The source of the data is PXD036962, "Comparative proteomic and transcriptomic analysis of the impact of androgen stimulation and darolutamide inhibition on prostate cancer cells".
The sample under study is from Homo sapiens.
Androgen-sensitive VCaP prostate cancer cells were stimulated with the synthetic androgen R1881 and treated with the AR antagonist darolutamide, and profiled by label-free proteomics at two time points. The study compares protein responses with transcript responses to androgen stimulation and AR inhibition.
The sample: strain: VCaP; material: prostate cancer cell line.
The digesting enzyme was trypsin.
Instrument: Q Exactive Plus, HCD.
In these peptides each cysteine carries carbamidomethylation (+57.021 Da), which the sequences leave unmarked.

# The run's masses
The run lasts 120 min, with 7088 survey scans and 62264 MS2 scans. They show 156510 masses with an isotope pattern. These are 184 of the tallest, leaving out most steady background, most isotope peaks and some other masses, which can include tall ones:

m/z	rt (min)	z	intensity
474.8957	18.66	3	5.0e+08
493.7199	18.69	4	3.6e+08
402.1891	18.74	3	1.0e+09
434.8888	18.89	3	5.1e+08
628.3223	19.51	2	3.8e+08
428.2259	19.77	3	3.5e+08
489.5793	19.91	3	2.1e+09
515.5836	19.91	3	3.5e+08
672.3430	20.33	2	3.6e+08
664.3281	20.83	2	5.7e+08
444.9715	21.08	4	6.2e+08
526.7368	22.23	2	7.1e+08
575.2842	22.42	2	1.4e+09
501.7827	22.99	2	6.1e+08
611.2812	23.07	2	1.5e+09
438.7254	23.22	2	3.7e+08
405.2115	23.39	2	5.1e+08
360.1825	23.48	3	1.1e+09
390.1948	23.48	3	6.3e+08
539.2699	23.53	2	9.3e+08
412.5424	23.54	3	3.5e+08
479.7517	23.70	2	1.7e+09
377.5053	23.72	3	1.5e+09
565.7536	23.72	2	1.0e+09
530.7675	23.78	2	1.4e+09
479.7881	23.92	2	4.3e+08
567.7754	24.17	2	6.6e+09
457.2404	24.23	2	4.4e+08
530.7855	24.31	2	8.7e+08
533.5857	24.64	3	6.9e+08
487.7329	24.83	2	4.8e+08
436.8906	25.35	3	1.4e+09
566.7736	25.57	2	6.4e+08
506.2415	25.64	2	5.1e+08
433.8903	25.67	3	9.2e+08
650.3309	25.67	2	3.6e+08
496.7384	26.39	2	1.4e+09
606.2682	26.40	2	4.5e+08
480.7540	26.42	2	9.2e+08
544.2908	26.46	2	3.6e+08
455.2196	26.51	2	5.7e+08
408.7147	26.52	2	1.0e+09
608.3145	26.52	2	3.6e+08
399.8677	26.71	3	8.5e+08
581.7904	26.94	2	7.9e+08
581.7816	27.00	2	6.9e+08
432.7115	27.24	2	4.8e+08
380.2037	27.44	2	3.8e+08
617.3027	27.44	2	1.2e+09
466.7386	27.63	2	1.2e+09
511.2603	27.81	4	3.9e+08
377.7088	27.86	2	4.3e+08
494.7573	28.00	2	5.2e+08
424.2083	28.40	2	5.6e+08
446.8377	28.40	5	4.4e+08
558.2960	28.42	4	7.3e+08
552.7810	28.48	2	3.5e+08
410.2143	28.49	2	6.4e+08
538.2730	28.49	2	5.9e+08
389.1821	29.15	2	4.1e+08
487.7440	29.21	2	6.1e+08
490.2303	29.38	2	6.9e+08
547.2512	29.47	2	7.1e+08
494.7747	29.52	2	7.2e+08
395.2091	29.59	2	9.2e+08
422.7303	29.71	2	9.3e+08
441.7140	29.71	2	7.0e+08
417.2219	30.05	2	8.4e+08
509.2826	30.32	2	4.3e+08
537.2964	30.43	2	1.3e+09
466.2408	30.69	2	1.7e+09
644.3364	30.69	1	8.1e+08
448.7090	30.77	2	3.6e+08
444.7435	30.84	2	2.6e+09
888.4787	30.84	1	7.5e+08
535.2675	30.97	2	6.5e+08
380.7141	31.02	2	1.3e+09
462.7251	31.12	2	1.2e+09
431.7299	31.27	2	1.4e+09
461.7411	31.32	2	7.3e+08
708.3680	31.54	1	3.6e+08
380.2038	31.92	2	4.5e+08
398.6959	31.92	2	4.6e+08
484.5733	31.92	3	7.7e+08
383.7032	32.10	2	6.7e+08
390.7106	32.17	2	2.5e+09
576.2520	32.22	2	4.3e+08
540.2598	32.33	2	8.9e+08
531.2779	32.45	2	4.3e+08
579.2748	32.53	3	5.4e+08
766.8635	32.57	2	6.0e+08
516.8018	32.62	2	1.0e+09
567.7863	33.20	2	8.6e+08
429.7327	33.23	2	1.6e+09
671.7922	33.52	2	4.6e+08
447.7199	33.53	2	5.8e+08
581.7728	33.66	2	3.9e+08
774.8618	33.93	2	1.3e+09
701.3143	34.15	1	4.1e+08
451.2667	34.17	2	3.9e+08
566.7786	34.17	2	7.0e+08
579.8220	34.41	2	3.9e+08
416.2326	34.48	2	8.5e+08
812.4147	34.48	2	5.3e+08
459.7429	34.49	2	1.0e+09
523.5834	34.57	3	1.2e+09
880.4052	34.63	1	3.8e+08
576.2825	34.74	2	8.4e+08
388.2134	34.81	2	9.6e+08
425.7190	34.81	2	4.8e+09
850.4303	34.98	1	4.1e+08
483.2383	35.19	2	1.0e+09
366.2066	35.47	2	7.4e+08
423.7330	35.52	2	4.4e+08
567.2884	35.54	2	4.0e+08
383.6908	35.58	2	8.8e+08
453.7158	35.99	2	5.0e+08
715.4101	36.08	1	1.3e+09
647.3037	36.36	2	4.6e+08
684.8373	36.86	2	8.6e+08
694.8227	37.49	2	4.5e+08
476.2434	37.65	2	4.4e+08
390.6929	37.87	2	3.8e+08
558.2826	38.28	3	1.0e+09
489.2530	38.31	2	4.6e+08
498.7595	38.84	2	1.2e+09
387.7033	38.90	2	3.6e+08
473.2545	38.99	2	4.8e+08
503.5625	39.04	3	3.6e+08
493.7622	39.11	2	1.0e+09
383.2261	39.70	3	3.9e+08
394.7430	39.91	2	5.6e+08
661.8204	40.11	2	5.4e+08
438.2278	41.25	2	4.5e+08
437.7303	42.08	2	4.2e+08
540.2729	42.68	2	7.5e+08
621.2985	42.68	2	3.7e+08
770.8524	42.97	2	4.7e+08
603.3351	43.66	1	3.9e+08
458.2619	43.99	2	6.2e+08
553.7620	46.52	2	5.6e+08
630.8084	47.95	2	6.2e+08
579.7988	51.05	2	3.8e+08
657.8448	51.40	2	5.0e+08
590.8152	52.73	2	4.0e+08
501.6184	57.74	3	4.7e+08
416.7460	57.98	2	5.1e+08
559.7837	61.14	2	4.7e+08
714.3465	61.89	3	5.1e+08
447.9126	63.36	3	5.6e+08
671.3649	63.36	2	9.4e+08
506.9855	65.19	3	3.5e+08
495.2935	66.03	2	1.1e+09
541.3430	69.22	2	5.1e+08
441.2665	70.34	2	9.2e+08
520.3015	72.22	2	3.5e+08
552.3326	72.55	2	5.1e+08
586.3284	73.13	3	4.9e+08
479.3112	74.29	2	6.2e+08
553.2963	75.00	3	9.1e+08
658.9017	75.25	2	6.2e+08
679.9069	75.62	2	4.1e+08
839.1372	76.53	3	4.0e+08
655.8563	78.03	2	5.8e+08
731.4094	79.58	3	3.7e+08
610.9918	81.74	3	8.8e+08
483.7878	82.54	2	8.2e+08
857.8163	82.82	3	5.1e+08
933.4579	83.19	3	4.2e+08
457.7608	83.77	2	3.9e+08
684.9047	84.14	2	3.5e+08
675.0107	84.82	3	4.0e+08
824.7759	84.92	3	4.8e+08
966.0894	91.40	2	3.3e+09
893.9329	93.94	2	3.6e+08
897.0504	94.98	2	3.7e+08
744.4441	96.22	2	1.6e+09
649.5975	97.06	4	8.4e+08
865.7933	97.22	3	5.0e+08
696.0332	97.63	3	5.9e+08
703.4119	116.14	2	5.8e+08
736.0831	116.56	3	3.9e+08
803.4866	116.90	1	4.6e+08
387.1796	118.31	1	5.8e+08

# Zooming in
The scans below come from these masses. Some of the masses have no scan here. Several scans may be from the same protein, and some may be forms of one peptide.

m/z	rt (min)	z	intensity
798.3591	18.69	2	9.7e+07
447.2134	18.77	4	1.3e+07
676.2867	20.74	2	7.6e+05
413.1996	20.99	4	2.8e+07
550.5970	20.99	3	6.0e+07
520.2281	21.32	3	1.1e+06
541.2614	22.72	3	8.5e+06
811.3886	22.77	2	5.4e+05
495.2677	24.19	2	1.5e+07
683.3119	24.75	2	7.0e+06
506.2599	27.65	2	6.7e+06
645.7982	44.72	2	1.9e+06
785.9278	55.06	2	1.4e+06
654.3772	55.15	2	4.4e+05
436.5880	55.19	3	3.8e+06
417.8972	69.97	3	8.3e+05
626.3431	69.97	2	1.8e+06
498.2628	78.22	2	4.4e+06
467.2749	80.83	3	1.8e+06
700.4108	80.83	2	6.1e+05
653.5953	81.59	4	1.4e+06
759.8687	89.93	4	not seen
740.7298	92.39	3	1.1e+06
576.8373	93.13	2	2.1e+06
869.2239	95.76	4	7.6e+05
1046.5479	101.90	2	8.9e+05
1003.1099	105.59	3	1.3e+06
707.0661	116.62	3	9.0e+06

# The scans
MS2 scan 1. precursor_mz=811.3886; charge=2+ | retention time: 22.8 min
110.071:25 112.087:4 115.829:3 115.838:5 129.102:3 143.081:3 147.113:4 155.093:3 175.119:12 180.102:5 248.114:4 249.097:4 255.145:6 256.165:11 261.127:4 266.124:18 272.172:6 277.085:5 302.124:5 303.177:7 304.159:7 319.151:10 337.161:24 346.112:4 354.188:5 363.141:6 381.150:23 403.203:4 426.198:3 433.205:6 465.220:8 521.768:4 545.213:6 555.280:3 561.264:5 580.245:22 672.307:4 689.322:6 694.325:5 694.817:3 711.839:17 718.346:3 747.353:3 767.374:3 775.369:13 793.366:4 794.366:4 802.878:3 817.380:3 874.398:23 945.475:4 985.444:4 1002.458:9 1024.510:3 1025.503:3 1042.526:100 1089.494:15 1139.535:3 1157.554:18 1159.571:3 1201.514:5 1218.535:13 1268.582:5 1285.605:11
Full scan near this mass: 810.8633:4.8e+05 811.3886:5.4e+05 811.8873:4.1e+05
Peak assignments:
175.119  y1
303.177  y3
718.346  y7
775.369  y8
945.475  y10
1042.526  y11
521.768  y11^2
1157.554  y12
1285.605  y13
711.839  y14^2
337.161  b3
465.220  b4
580.245  b5
1024.510  y11-18
1025.503  y11-17
1139.535  y12-18
1268.582  y13-17
319.151  b3-18
802.878  precursor-17^2
266.124  int QH
381.150  int HQD
110.071  immonium H
112.087  immonium R-17
Putative peptide: AQHQDPGLGGTQEGAR (0.99)
Likely also present: AALM(ox)ESQGQQQEER (2+), giving b2 143.081, b3 256.165, y2 304.159, b4 403.203, y3 433.205, y4 561.264, y5 689.322, y6 817.380, y7 874.398, y8 1002.458, y9 1089.494, y10 1218.535

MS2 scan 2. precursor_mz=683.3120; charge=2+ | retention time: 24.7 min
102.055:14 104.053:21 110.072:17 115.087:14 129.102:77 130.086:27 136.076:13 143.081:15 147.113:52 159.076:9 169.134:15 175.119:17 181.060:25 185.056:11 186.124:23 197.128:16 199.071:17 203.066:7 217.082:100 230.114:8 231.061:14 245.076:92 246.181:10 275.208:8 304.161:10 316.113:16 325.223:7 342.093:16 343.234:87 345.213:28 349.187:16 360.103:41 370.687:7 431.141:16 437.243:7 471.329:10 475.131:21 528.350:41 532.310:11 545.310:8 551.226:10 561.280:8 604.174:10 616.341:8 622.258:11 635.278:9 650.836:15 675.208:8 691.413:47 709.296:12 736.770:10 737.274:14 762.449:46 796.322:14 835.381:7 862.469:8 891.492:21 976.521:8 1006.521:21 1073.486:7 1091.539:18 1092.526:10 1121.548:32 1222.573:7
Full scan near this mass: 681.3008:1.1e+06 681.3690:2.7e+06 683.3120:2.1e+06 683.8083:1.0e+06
Peak assignments:
147.113  y1
246.181  y2
343.234  y3
471.329  y4
528.350  y5
691.413  y6
762.449  y7
891.492  y8
1006.521  y9
1121.548  y10
561.280  y10^2
245.076  b2
360.103  b3
475.131  b4
604.174  b5
675.208  b6
129.102  y1-18
130.086  y1-17
325.223  y3-18
437.243  y8-18^2
342.093  b3-18
217.082  a2
169.134  int PV-28
186.124  int GK
197.128  int PV
203.066  int DD-28
231.061  int DD
316.113  int DEA
349.187  int YGK
431.141  int DDEA
102.055  immonium E
136.076  immonium Y
Putative peptide: DEDDEAYGKPVK (0.99)

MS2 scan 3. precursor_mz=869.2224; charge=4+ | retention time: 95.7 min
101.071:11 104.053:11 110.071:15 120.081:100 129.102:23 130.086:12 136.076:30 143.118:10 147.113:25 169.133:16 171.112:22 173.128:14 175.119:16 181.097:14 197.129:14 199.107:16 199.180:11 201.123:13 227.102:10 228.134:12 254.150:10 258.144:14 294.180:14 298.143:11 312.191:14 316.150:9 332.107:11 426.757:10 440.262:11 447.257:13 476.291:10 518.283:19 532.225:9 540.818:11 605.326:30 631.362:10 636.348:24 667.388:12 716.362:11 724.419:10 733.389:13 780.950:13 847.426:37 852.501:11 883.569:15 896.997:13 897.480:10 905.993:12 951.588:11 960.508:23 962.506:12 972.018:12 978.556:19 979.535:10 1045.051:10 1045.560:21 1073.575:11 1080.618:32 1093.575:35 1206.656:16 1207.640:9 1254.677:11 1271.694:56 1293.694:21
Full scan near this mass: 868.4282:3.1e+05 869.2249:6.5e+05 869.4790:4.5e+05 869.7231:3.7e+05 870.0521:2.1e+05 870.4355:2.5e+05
Peak assignments:
147.113  y1
447.257  y4
605.326  y6
733.389  y7
847.426  y8
960.508  y9
1271.694  y12
636.348  y12^2
852.501  b7
426.757  b7^2
951.588  b8
476.291  b8^2
1080.618  b9
540.818  b9^2
667.388  b12^2
780.950  b14^2
905.993  b16^2
1045.051  b18^2
129.102  y1-18
130.086  y1-17
258.144  y2-17
716.362  y7-17
1254.677  y12-17
896.997  b16-18^2
897.480  b16-17^2
962.506  b17-18^2
143.118  int GL-28
169.133  int PV-28
171.112  int GL
181.097  int PT-18
197.129  int PV
199.107  int PT
227.102  int EP
228.134  int LN
254.150  int PVG
294.180  int IPT-18
312.191  int IPT
101.071  immonium Q
104.053  immonium M
110.071  immonium H
120.081  immonium F
136.076  immonium Y
1045.560  b18^2 isotope
Putative peptide: KLHLVNFVEPVGLNYSMFIPTLLNQGTTAQK at M+1 (0.98)

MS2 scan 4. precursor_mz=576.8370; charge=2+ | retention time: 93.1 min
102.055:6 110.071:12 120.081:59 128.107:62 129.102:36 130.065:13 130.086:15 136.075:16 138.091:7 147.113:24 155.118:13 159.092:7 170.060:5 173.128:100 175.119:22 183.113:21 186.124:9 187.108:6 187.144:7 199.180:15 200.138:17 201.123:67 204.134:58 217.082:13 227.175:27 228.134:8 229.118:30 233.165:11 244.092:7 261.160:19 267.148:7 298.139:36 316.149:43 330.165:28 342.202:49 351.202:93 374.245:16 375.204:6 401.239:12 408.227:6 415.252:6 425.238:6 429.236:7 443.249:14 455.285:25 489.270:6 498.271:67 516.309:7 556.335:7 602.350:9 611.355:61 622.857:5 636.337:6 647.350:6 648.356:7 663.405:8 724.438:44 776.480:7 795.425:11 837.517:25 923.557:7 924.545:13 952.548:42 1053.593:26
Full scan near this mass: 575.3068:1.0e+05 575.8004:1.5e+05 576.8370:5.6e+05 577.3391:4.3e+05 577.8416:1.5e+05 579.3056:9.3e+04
Peak assignments:
147.113  y1
204.134  y2
351.202  y3
498.271  y4
611.355  y5
724.438  y6
837.517  y7
952.548  y8
1053.593  y9
201.123  b2
316.149  b3
429.236  b4
129.102  y1-18
130.086  y1-17
186.124  y2-18
187.108  y2-17
183.113  b2-18
298.139  b3-18
173.128  a2
401.239  a4
199.180  int LL-28
217.082  int TD
227.175  int LL
229.118  int DL
233.165  int LF-28
261.160  int LF
330.165  int TDL
342.202  int DLL
374.245  int LLF
408.227  int LFF
443.249  int TDLL
455.285  int DLLL
120.081  immonium F
Putative peptide: VTDLLLFFGK (0.99)

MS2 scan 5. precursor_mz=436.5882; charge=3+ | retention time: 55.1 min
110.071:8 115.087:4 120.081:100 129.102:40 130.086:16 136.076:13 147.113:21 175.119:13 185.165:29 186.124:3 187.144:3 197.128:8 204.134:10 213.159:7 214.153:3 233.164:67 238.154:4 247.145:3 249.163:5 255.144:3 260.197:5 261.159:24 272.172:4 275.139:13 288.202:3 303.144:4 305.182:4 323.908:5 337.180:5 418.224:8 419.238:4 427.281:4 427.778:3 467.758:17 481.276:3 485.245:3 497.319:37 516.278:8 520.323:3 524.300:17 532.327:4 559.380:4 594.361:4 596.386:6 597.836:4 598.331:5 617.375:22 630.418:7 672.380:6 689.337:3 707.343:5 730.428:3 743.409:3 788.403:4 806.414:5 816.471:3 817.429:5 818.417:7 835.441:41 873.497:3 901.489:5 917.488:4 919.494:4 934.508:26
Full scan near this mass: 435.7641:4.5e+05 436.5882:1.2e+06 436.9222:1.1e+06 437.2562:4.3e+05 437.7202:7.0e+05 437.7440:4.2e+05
Peak assignments:
147.113  y1
204.134  y2
305.182  y3
516.278  y5
672.380  y6
835.441  y7
418.224  y7^2
934.508  y8
467.758  y8^2
524.300  y9^2
597.836  y10^2
261.159  b2
129.102  y1-18
130.086  y1-17
186.124  y2-18
817.429  y7-18
818.417  y7-17
917.488  y8-17
233.164  a2
185.165  int LV-28
213.159  int LV
419.238  int VYR
532.327  int LVYR
120.081  immonium F
136.076  immonium Y
Putative peptide: LFLVYRPNTGK (0.99)

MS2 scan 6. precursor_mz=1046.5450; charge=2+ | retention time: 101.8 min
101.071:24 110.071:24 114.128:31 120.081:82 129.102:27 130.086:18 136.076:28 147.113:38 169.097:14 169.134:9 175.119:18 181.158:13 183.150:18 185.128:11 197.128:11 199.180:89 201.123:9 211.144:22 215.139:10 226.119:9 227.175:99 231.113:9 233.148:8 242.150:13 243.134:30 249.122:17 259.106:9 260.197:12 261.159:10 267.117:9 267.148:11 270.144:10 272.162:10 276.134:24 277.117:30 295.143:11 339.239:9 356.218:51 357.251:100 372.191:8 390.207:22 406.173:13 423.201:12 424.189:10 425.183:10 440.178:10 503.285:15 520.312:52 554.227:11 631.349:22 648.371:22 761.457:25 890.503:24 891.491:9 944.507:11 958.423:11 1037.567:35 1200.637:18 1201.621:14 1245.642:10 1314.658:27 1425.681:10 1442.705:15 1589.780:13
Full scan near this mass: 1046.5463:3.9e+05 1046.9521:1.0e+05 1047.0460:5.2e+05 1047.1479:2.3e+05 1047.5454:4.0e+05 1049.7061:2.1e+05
Peak assignments:
147.113  y1
260.197  y2
357.251  y3
520.312  y4
648.371  y5
761.457  y6
890.503  y7
1037.567  y8
1200.637  y9
1314.658  y10
1589.780  y12
227.175  b2
356.218  b3
503.285  b4
129.102  y1-18
130.086  y1-17
339.239  y3-18
631.349  y5-17
199.180  a2
183.150  int PL-28
211.144  int PL
215.139  int LE-28
242.150  int IQ
243.134  int LE
249.122  int EF-28
259.106  int EF-18
267.148  int FF-28
276.134  int FQ
277.117  int EF
295.143  int FF
406.173  int QNY
423.201  int FFQ
424.189  int EFF
425.183  int NYF
440.178  int YFE
554.227  int NYFE
101.071  immonium Q
120.081  immonium F
136.076  immonium Y
Putative peptide: LLEFFQNYFEIQYPLK (0.99)

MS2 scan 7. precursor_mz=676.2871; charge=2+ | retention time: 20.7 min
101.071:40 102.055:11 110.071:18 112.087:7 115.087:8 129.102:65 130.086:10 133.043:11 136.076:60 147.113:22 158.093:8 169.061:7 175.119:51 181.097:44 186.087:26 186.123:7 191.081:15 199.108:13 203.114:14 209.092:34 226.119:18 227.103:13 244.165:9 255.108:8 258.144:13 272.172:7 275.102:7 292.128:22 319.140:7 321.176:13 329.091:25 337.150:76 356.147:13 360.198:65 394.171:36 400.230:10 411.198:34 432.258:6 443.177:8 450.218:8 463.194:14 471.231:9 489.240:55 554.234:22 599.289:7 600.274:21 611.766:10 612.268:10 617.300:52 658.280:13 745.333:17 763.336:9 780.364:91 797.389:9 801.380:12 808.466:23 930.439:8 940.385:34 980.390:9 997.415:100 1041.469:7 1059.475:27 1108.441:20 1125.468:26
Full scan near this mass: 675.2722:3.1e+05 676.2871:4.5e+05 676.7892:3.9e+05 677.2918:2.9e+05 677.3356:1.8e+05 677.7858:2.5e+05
Peak assignments:
175.119  y1
360.198  y3
489.240  y4
617.300  y5
780.364  y6
940.385  y7
997.415  y8
1125.468  y9
611.766  y10^2
227.103  b2
158.093  y1-17
471.231  y4-18
599.289  y5-18
600.274  y5-17
763.336  y6-17
980.390  y8-17
1108.441  y9-17
554.234  y9-18^2
209.092  b2-18
337.150  b3-18
394.171  b4-18
102.055  a1
199.108  a2
186.087  int QG
226.119  int PQ
292.128  int YQ
101.071  immonium Q
112.087  immonium R-17
133.043  immonium C(cam)
136.076  immonium Y
612.268  y10^2 isotope
Putative peptide: EPQGCYQEGQR (0.99)

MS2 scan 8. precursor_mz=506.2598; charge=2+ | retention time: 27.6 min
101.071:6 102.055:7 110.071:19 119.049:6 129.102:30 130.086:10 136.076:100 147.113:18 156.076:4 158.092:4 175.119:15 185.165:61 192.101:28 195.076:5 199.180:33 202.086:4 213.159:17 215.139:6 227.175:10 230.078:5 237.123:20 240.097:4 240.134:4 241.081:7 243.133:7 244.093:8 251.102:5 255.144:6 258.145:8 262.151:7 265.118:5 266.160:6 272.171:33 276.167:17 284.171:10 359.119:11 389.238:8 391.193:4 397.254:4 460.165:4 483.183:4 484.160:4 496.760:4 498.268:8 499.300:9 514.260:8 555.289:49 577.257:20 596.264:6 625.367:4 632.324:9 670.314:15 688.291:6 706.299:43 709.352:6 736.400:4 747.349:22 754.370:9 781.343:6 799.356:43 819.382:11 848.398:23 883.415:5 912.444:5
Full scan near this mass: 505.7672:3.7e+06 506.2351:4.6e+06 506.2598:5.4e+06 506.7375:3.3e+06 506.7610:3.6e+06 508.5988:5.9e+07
Peak assignments:
175.119  y1
272.171  y2
498.268  y4
555.289  y5
670.314  y6
799.356  y7
912.444  y8
213.159  b2
158.092  y1-17
255.144  y2-17
781.343  y7-18
819.382  b8-18
185.165  a2
102.055  immonium E
Putative peptide: VIEDGPEPR (0.90); or KEYSLDTR (0.05)
More than one peptide fits the precursor and some of the fragments.

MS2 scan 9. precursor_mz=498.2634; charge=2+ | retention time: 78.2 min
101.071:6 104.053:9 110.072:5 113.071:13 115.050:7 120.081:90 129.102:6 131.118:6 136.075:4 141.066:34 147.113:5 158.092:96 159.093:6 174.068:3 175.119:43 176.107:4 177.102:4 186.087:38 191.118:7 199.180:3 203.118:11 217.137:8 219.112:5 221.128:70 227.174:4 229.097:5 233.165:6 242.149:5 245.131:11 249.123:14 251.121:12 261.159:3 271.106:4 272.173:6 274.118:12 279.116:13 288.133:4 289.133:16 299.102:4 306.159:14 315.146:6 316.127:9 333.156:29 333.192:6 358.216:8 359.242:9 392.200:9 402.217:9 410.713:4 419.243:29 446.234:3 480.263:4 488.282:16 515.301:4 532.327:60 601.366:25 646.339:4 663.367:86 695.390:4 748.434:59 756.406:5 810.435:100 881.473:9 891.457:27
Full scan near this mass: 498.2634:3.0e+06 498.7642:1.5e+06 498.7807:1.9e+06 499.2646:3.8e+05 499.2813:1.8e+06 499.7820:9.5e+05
Peak assignments:
175.119  y1
306.159  y2
419.243  y3
532.327  y4
663.367  y5
810.435  y6
881.473  y7
186.087  b2
333.156  b3
289.133  y2-17
402.217  y3-17
515.301  y4-17
646.339  y5-17
315.146  b3-18
316.127  b3-17
158.092  a2
191.118  int AF-28
199.180  int LL-28
217.137  int ML-28
219.112  int AF
227.174  int LL
245.131  int ML
251.121  int FM-28
279.116  int FM
358.216  int MLL
392.200  int FML
104.053  immonium M
120.081  immonium F
Putative peptide: NAFMLLMR (0.99)

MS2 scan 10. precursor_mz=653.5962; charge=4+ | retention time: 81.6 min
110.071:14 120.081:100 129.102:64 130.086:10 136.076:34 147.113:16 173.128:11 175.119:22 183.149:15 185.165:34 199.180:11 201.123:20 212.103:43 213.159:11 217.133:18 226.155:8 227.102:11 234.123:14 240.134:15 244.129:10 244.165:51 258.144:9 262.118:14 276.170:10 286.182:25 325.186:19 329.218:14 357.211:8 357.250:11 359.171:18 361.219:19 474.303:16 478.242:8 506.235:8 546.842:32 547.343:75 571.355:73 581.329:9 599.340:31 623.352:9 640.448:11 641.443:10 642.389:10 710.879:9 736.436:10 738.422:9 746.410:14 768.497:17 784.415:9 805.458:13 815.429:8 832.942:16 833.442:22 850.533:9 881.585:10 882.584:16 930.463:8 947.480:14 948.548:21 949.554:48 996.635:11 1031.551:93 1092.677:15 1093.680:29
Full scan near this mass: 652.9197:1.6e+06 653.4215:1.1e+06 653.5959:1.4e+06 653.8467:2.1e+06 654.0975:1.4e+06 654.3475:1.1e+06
Peak assignments:
175.119  y1
361.219  y3
474.303  y4
571.355  y5
286.182  y5^2
642.389  y6
805.458  y7
1031.551  y9
710.879  y12^2
784.415  y13^2
832.942  y14^2
244.129  b2
357.211  b3
599.340  b5
746.410  b6
833.442  b7
947.480  b8
227.102  b2-17
581.329  b5-18
815.429  b7-18
930.463  b8-17
329.218  a3
173.128  int IS-28
201.123  int IS
212.103  int NP
226.155  int KP
234.123  int FN-28
262.118  int FN
276.170  int FK
359.171  int NPF
120.081  immonium F
136.076  immonium Y
Putative peptide: KDLELFSNPFNFKPEYAPISVR (0.99)

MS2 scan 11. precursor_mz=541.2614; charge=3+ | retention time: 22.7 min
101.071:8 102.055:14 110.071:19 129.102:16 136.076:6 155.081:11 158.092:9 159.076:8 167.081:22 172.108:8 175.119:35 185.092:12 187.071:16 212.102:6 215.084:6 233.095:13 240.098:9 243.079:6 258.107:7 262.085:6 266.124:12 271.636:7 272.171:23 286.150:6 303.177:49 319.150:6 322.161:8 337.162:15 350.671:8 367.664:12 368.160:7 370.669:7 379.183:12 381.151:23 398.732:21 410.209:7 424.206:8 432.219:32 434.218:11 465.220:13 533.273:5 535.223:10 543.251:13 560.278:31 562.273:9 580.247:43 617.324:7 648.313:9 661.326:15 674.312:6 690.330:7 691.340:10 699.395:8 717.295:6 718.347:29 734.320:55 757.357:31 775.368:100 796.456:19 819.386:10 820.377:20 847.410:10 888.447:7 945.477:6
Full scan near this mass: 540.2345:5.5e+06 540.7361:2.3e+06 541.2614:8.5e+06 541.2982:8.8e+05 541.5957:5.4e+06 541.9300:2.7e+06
Same neutral mass as scan 1, in a different charge state and at about the same time. Recurring here: that scan's b3, b4, b5, y1, y3, y7, y8 and y10.
Peak assignments:
175.119  y1
303.177  y3
432.219  y4
560.278  y5
661.326  y6
718.347  y7
775.368  y8
888.447  y9
945.477  y10
337.162  b3
465.220  b4
580.247  b5
734.320  b7
367.664  b7^2
847.410  b8
424.206  b8^2
158.092  y1-17
286.150  y3-17
543.251  y5-17
271.636  y5-18^2
322.161  y6-18^2
350.671  y7-18^2
757.357  y8-18
379.183  y8-18^2
319.150  b3-18
717.295  b7-17
172.108  a2
155.081  int PG
159.076  int GT
187.071  int EG
240.098  int QE-18
258.107  int QE
266.124  int QH
381.151  int HQD
101.071  immonium Q
102.055  immonium E
110.071  immonium H
Putative peptide: AQHQDPGLGGTQEGAR (0.99)

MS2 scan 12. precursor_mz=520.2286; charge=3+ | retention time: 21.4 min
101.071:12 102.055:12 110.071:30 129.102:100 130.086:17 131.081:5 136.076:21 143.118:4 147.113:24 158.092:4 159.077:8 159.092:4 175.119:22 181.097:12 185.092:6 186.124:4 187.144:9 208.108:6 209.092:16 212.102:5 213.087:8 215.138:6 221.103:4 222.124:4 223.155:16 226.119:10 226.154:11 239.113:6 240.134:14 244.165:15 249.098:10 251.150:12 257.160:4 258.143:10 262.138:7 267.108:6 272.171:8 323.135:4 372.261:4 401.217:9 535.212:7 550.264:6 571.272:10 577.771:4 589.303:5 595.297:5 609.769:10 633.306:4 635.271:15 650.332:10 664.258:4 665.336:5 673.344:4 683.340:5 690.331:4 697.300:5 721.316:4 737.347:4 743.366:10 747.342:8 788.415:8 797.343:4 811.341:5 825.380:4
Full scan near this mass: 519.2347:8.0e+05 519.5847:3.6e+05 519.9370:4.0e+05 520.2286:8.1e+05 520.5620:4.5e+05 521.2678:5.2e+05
Peak assignments:
147.113  y1
262.138  y2
635.271  y5
609.769  y10^2
226.119  b2
129.102  y1-18
130.086  y1-17
571.272  y5-64
577.771  y10-64^2
208.108  b2-18
209.092  b2-17
323.135  b3-18
535.212  b5-18
664.258  b6-18
101.071  a1
102.055  immonium E
Putative peptide: QPDPDENKPM(ox)EDK (0.90)

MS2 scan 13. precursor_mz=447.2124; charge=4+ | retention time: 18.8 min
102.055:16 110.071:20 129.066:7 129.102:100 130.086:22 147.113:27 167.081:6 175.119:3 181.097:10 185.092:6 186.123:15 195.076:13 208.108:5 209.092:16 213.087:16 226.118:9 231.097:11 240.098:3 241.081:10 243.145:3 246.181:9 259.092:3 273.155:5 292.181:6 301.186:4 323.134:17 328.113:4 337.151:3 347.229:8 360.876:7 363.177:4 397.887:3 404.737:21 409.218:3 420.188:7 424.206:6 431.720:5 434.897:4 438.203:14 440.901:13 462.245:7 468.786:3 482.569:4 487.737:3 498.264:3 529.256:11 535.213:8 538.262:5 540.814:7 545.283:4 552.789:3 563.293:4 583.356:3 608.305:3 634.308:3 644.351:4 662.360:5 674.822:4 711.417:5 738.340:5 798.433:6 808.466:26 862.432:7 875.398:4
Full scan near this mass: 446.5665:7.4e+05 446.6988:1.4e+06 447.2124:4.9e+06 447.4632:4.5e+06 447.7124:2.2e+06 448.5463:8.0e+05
Relative to scan 12, this peptide measures about 227.16 Da heavier. Recurring here: scan 12's b2 and y1. Moved by the same mass: that scan's y5 to 862.432 (y7 here).
Peak assignments:
147.113  y1
246.181  y2
862.432  y7
431.720  y7^2
552.789  y9^2
674.822  y11^2
482.569  y12^3
226.118  b2
129.102  y1-18
130.086  y1-17
798.433  y7-64
608.305  y10-18^2
208.108  b2-18
209.092  b2-17
323.134  b3-18
420.188  b4-18
535.213  b5-18
328.113  int DPD
102.055  immonium E
Putative peptide: QPDPDENKPM(ox)EDKVK (0.99)
Likely also present: EESGKPGAHVTVK (3+), giving b2 259.092, y3 347.229, y5 583.356, y7 711.417, y8 808.466

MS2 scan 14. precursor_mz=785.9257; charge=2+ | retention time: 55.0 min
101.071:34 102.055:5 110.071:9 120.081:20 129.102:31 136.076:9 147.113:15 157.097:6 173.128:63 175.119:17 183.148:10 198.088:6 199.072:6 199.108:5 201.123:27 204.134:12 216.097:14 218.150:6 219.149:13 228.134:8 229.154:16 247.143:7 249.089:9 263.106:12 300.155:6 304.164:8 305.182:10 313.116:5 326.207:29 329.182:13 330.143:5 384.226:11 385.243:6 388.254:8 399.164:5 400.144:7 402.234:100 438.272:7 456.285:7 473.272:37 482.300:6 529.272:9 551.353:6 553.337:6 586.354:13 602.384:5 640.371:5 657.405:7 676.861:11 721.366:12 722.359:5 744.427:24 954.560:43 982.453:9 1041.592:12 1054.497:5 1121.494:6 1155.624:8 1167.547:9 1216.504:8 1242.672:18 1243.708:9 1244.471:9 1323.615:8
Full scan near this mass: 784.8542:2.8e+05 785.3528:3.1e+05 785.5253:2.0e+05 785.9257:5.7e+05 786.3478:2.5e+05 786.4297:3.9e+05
Peak assignments:
147.113  y1
204.134  y2
305.182  y3
402.234  y4
473.272  y5
586.354  y6
744.427  y8
954.560  y10
1041.592  y11
1242.672  y13
201.123  b2
329.182  b3
129.102  y1-18
384.226  y4-18
640.371  y7-17
676.861  y14-18^2
173.128  a2
198.088  int QS-18
199.108  int PT
216.097  int QS
228.134  int VQ
330.143  int QSN
385.243  int ISAL
482.300  int PISAL
553.337  int PISALA
101.071  immonium Q
Putative peptide: TVQSNSPISALAPTGK (0.99)

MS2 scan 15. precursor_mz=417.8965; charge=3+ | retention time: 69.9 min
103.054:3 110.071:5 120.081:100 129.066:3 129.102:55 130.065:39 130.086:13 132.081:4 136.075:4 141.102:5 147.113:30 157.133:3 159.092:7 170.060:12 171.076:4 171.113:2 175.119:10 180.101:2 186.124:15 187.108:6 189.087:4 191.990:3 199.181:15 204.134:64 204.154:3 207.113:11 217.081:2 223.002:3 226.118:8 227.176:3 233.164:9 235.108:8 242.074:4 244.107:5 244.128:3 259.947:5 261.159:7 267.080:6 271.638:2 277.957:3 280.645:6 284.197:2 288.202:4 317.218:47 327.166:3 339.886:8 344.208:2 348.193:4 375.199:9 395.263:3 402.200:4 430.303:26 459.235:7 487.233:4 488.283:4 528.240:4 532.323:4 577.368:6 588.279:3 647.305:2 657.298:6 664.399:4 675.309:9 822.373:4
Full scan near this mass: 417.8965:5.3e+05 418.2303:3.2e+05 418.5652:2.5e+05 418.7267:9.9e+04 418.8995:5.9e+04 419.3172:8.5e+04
Peak assignments:
147.113  y1
204.134  y2
317.218  y3
430.303  y4
577.368  y5
664.399  y6
217.081  b2
402.200  b4
588.279  b5
675.309  b6
822.373  b7
129.102  y1-18
130.086  y1-17
186.124  y2-18
187.108  y2-17
327.166  b3-18
657.298  b6-18
189.087  a2
171.113  int LG
199.181  int LL-28
207.113  int SF-28
227.176  int LL
233.164  int FL-28
235.108  int SF
244.107  int GW
244.128  int DK
261.159  int FL
284.197  int LLG
348.193  int SFL
459.235  int KGWS
487.233  int DKGW
120.081  immonium F
159.092  immonium W
Putative peptide: TDKGWSFLLGK (0.99)

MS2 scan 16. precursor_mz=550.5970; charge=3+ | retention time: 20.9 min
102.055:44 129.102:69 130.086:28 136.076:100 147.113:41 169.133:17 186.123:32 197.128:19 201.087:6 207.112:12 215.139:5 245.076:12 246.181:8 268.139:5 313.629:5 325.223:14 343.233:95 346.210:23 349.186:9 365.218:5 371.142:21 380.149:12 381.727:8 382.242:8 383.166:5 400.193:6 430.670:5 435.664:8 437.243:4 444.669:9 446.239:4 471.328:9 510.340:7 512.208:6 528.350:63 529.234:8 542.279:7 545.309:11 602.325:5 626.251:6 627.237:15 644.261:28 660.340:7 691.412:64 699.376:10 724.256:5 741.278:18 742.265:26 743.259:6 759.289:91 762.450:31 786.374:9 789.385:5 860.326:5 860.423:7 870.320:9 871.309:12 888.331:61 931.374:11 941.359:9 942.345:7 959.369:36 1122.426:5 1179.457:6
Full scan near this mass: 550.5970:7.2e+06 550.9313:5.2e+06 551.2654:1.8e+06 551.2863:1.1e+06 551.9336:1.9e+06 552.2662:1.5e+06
Compared with scan 2, this peptide measures about 284.16 Da heavier. Recurring here: scan 2's y1, y2, y3, y4, y5, y6 and y7. Shifted by that mass: scan 2's b2 to 529.234 (b4 here), b3 to 644.261 (b5 here), b4 to 759.289 (b6 here), b5 to 888.331 (b7 here), b6 to 959.369 (b8 here).
Peak assignments:
147.113  y1
246.181  y2
343.233  y3
471.328  y4
528.350  y5
691.412  y6
346.210  y6^2
762.450  y7
381.727  y7^2
400.193  b3
529.234  b4
644.261  b5
759.289  b6
380.149  b6^2
888.331  b7
444.669  b7^2
959.369  b8
1122.426  b9
1179.457  b10
129.102  y1-18
130.086  y1-17
325.223  y3-18
437.243  y8-18^2
268.139  b2-17
383.166  b3-17
512.208  b4-17
626.251  b5-18
627.237  b5-17
313.629  b5-18^2
741.278  b6-18
742.265  b6-17
371.142  b6-18^2
870.320  b7-18
871.309  b7-17
435.664  b7-18^2
941.359  b8-18
942.345  b8-17
931.374  a8
169.133  int PV-28
186.123  int GK
197.128  int PV
201.087  int EA
245.076  int DE
349.186  int YGK
382.242  int GKPV
446.239  int YGKP
102.055  immonium E
136.076  immonium Y
Putative peptide: QRDEDDEAYGKPVK (0.99)

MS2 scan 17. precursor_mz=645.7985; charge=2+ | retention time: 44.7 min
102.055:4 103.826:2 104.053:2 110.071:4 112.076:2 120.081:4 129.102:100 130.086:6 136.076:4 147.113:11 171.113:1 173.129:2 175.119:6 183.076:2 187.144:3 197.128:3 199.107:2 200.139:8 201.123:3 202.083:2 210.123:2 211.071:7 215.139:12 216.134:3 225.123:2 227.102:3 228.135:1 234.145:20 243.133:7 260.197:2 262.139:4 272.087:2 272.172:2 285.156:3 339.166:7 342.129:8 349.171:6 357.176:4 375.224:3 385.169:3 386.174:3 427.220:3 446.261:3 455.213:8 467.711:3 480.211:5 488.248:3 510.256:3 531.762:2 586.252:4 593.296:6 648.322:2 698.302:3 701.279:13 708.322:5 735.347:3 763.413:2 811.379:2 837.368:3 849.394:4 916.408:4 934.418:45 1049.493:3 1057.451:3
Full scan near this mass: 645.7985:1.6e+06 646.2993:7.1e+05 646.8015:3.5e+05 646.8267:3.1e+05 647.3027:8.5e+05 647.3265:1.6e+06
Peak assignments:
147.113  y1
234.145  y2
349.171  y3
480.211  y4
593.296  y5
708.322  y6
837.368  y7
934.418  y8
467.711  y8^2
531.762  y9^2
357.176  b3
698.302  b6
811.379  b7
1057.451  b9
129.102  y1-18
130.086  y1-17
216.134  y2-18
916.408  y8-18
211.071  b2-18
339.166  b3-18
342.129  int PED
455.213  int PEDL
586.252  int PEDLM
701.279  int PEDLMD
102.055  immonium E
104.053  immonium M
Putative peptide: (fo)-EAKPEDLMDSK (0.75); or something else (0.25)

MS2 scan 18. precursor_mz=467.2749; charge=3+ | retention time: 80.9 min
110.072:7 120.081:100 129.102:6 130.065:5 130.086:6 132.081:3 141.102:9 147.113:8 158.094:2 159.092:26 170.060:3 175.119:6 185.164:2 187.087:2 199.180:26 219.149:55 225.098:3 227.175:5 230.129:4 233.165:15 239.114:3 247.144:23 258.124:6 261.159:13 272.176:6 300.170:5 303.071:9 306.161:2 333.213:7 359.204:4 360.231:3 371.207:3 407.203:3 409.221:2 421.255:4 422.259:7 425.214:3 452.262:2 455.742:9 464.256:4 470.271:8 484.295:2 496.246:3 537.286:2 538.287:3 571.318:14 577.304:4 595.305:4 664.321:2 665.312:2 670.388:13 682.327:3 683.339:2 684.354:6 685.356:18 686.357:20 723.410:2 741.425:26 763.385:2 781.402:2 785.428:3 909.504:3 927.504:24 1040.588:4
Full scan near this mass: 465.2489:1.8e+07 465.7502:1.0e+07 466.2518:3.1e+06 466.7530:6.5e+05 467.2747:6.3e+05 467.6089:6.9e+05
Peak assignments:
147.113  y1
333.213  y3
470.271  y4
571.318  y5
670.388  y6
741.425  y7
927.504  y8
464.256  y8^2
1040.588  y9
247.144  b2
360.231  b3
129.102  y1-18
130.086  y1-17
452.262  y4-18
723.410  y7-18
455.742  y8-17^2
219.149  a2
199.180  int LI-28
225.098  int HS
227.175  int LI
230.129  int WA-28
233.165  int FL-28
239.114  int TH
258.124  int WA
261.159  int FL
272.176  int IW-28
300.170  int IW
371.207  int IWA
409.221  int AVTH
425.214  int VTHS
484.295  int LIWA
110.072  immonium H
120.081  immonium F
159.092  immonium W
Putative peptide: VFLIWAVTHSVK (0.99)

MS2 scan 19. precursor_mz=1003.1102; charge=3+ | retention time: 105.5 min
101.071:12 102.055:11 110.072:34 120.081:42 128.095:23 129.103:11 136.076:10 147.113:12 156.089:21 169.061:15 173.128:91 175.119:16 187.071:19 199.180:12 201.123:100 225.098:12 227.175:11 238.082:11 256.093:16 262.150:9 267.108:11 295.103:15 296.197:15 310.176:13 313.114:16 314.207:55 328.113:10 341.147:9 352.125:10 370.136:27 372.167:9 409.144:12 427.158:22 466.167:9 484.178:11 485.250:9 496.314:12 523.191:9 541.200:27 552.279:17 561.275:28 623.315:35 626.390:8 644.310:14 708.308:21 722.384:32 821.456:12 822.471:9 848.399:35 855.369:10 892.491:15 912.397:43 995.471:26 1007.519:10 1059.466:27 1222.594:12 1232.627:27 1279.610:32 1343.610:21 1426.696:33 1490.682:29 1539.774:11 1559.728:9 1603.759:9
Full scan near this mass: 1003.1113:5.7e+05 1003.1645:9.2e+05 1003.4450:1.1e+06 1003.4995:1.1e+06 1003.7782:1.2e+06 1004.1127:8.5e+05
Peak assignments:
175.119  y1
262.150  y2
561.275  y5
708.308  y6
855.369  y7
912.397  y8
1059.466  y9
1343.610  y13
1490.682  y14
1603.759  y15
187.071  b2
644.310  y6-64
848.399  y8-64
995.471  y9-64
1222.594  y12-64
1279.610  y13-64
1539.774  y15-64
169.061  b2-18
256.093  b3-18
313.114  b4-18
370.136  b5-18
427.158  b6-18
484.178  b7-18
541.200  b8-18
102.055  a1
372.167  int FSH
485.250  int IFSH
101.071  immonium Q
110.072  immonium H
120.081  immonium F
Putative peptide: EGSGGGGGMDDIFSHIFGGGLFGFM(ox)GNQSR (0.90)

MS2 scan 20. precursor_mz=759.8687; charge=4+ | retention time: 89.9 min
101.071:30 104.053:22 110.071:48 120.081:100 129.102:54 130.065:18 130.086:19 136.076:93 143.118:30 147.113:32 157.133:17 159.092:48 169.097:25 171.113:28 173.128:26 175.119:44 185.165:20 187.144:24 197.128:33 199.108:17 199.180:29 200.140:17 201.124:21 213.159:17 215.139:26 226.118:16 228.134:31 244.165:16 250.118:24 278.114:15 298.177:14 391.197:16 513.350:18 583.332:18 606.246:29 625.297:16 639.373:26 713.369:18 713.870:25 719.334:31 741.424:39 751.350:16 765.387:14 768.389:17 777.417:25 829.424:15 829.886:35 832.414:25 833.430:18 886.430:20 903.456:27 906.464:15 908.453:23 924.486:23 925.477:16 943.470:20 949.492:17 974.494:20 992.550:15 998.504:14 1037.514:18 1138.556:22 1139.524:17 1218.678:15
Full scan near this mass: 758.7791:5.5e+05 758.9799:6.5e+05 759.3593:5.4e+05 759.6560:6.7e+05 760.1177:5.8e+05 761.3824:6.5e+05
Peak assignments:
175.119  y1
583.332  y5
777.417  y7
908.453  y8
1037.514  y9
1138.556  y10
829.886  y15^2
886.430  y16^2
625.297  y11-17^2
998.504  y18-18^2
101.071  immonium Q
104.053  immonium M
110.071  immonium H
120.081  immonium F
136.076  immonium Y
159.092  immonium W
Putative peptide: FFM(ox)PAWNLEIIGTYAQTEMGHGTHLR (0.90)

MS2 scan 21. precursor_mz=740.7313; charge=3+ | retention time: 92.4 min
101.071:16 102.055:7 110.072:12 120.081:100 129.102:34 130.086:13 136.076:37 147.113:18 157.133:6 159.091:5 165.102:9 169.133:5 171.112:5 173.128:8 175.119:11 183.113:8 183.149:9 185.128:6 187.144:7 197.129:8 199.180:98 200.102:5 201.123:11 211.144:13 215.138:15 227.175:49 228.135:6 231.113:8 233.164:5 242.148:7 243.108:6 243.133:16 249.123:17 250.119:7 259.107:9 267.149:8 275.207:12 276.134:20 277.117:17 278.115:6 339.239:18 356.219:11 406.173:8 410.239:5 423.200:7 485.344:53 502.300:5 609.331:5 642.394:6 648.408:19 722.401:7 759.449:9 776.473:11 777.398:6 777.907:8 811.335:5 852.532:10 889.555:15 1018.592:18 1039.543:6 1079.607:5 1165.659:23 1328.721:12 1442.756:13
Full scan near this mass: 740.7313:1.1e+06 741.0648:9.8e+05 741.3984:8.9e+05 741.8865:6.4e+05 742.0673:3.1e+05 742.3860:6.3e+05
Compared with scan 6, the neutral mass is about 128.10 Da heavier. Shared peaks include that scan's b2, b3 and y1. Moved by the same mass: scan 6's y3 to 485.344 (y4 here), y4 to 648.408 (y5 here), y5 to 776.473 (y6 here), y6 to 889.555 (y7 here), y7 to 1018.592 (y8 here).
Peak assignments:
147.113  y1
275.207  y2
485.344  y4
648.408  y5
776.473  y6
889.555  y7
1018.592  y8
1165.659  y9
1328.721  y10
1442.756  y11
227.175  b2
356.219  b3
129.102  y1-18
130.086  y1-17
777.398  y12-17^2
199.180  a2
183.149  int PL-28
211.144  int PL
215.138  int LE-28
242.148  int IQ
243.108  int QN
243.133  int LE
249.123  int EF-28
250.119  int NY-28
259.107  int EF-18
276.134  int FQ
277.117  int EF
278.115  int NY
339.239  int PLK
406.173  int QNY
423.200  int FFQ
502.300  int YPLK
101.071  immonium Q
102.055  immonium E
120.081  immonium F
136.076  immonium Y
Putative peptide: LLEFFQNYFEIQYPLKK (0.99)

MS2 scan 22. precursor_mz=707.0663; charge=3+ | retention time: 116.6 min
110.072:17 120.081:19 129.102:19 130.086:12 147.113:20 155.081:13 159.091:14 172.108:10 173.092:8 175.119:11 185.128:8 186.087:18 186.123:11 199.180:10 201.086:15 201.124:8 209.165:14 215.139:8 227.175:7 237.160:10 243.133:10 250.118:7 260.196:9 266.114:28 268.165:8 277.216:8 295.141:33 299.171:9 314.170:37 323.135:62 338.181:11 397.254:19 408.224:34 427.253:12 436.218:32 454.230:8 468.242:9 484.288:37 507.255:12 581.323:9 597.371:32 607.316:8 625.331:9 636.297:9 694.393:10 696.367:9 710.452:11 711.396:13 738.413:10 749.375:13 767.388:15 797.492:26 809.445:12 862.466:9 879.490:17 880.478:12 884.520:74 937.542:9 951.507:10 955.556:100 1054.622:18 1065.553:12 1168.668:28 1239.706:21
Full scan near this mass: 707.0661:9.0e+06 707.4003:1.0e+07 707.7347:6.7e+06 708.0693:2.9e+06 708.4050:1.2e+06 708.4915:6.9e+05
Peak assignments:
147.113  y1
260.196  y2
397.254  y3
484.288  y4
597.371  y5
710.452  y6
797.492  y7
884.520  y8
955.556  y9
1054.622  y10
1168.668  y11
1239.706  y12
454.230  b5
767.388  b8
880.478  b9
951.507  b10
1065.553  b11
129.102  y1-18
130.086  y1-17
937.542  y9-18
266.114  b3-18
323.135  b4-18
436.218  b5-18
507.255  b6-18
636.297  b7-18
749.375  b8-18
862.466  b9-18
155.081  int GP
173.092  int AE-28
185.128  int LA
186.087  int AN
199.180  int LL-28
201.086  int AE
201.124  int SI
215.139  int EL-28
227.175  int LL
243.133  int EL
268.165  int PGL
299.171  int LAN
314.170  int LAE
338.181  int LSH
427.253  int LAEL
468.242  int PGLAE
110.072  immonium H
Putative peptide: EGPGLAELLANVASSILSHIK (0.99)

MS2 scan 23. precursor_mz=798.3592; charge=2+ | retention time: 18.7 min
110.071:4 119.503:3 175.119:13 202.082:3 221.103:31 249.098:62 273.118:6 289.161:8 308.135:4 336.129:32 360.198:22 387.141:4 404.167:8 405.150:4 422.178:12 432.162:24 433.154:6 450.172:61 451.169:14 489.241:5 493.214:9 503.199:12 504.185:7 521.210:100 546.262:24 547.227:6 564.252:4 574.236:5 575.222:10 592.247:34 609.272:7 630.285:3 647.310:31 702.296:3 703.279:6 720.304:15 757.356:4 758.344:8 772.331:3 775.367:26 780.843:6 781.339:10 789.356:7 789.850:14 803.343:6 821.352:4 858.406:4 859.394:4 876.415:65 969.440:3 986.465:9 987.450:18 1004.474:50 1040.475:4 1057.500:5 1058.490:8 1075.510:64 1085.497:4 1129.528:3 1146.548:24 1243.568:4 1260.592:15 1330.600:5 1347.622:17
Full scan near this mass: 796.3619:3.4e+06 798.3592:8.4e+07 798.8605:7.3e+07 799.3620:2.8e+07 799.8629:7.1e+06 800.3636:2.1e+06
Peak assignments: no assignments
Putative peptide: no peptide assigned

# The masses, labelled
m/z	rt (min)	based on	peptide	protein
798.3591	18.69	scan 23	unknown	-
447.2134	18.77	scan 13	QPDPDENKPM(ox)EDKVK	CAST
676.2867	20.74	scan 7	EPQGCYQEGQR	PDE9A
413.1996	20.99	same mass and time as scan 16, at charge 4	QRDEDDEAYGKPVK	SLC44A4
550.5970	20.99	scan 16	QRDEDDEAYGKPVK	SLC44A4
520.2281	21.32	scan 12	QPDPDENKPM(ox)EDK	CAST
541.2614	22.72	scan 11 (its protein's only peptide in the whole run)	AQHQDPGLGGTQEGAR	DNAJB2 (rests on one peptide)
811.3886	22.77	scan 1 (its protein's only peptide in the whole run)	AQHQDPGLGGTQEGAR	DNAJB2 (rests on one peptide)
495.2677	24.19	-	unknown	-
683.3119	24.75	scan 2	DEDDEAYGKPVK	SLC44A4
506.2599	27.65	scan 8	VIEDGPEPR	-
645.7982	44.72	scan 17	(fo)-EAKPEDLMDSK (uncertain)	VAPB, if the peptide is right
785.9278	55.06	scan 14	TVQSNSPISALAPTGK	VAPB
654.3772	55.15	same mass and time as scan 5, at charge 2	LFLVYRPNTGK	SBNO1
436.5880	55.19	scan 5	LFLVYRPNTGK	SBNO1
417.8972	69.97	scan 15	TDKGWSFLLGK	LNPEP
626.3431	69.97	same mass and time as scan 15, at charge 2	TDKGWSFLLGK	LNPEP
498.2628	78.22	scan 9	NAFMLLMR	SLC44A4
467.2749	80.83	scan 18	VFLIWAVTHSVK	HACD2
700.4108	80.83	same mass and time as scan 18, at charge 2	VFLIWAVTHSVK	HACD2
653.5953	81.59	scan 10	KDLELFSNPFNFKPEYAPISVR	EPM2AIP1
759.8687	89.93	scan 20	FFM(ox)PAWNLEIIGTYAQTEMGHGTHLR	a variant or close relative of ACOX1
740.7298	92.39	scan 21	LLEFFQNYFEIQYPLKK	LNPEP
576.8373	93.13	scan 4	VTDLLLFFGK	SLC44A4
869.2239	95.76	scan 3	KLHLVNFVEPVGLNYSMFIPTLLNQGTTAQK at M+1	ACOX1
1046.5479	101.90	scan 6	LLEFFQNYFEIQYPLK	LNPEP
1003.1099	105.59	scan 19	EGSGGGGGMDDIFSHIFGGGLFGFM(ox)GNQSR	DNAJA2
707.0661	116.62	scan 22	EGPGLAELLANVASSILSHIK	VPS51

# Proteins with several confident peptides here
- Scans 2, 4, 9 and 16: 4 peptides of Choline transporter-like protein 4 (SLC44A4, Q53GD3). These scans cover residues 5-18, 576-583 and 594-603 of its 710 residues.
- Scans 3 and 20: 2 peptides of Peroxisomal acyl-coenzyme A oxidase 1 (ACOX1, Q15067) or of its close relatives.
- Scans 6, 15 and 21: 3 peptides of Leucyl-cystinyl aminopeptidase (LNPEP, Q9UIQ6). These scans cover residues 400-416 and 870-880 of its 1025 residues.
- Scans 12 and 13: 2 peptides of Calpastatin (CAST, P20810). These scans cover residues 582-596 of its 708 residues.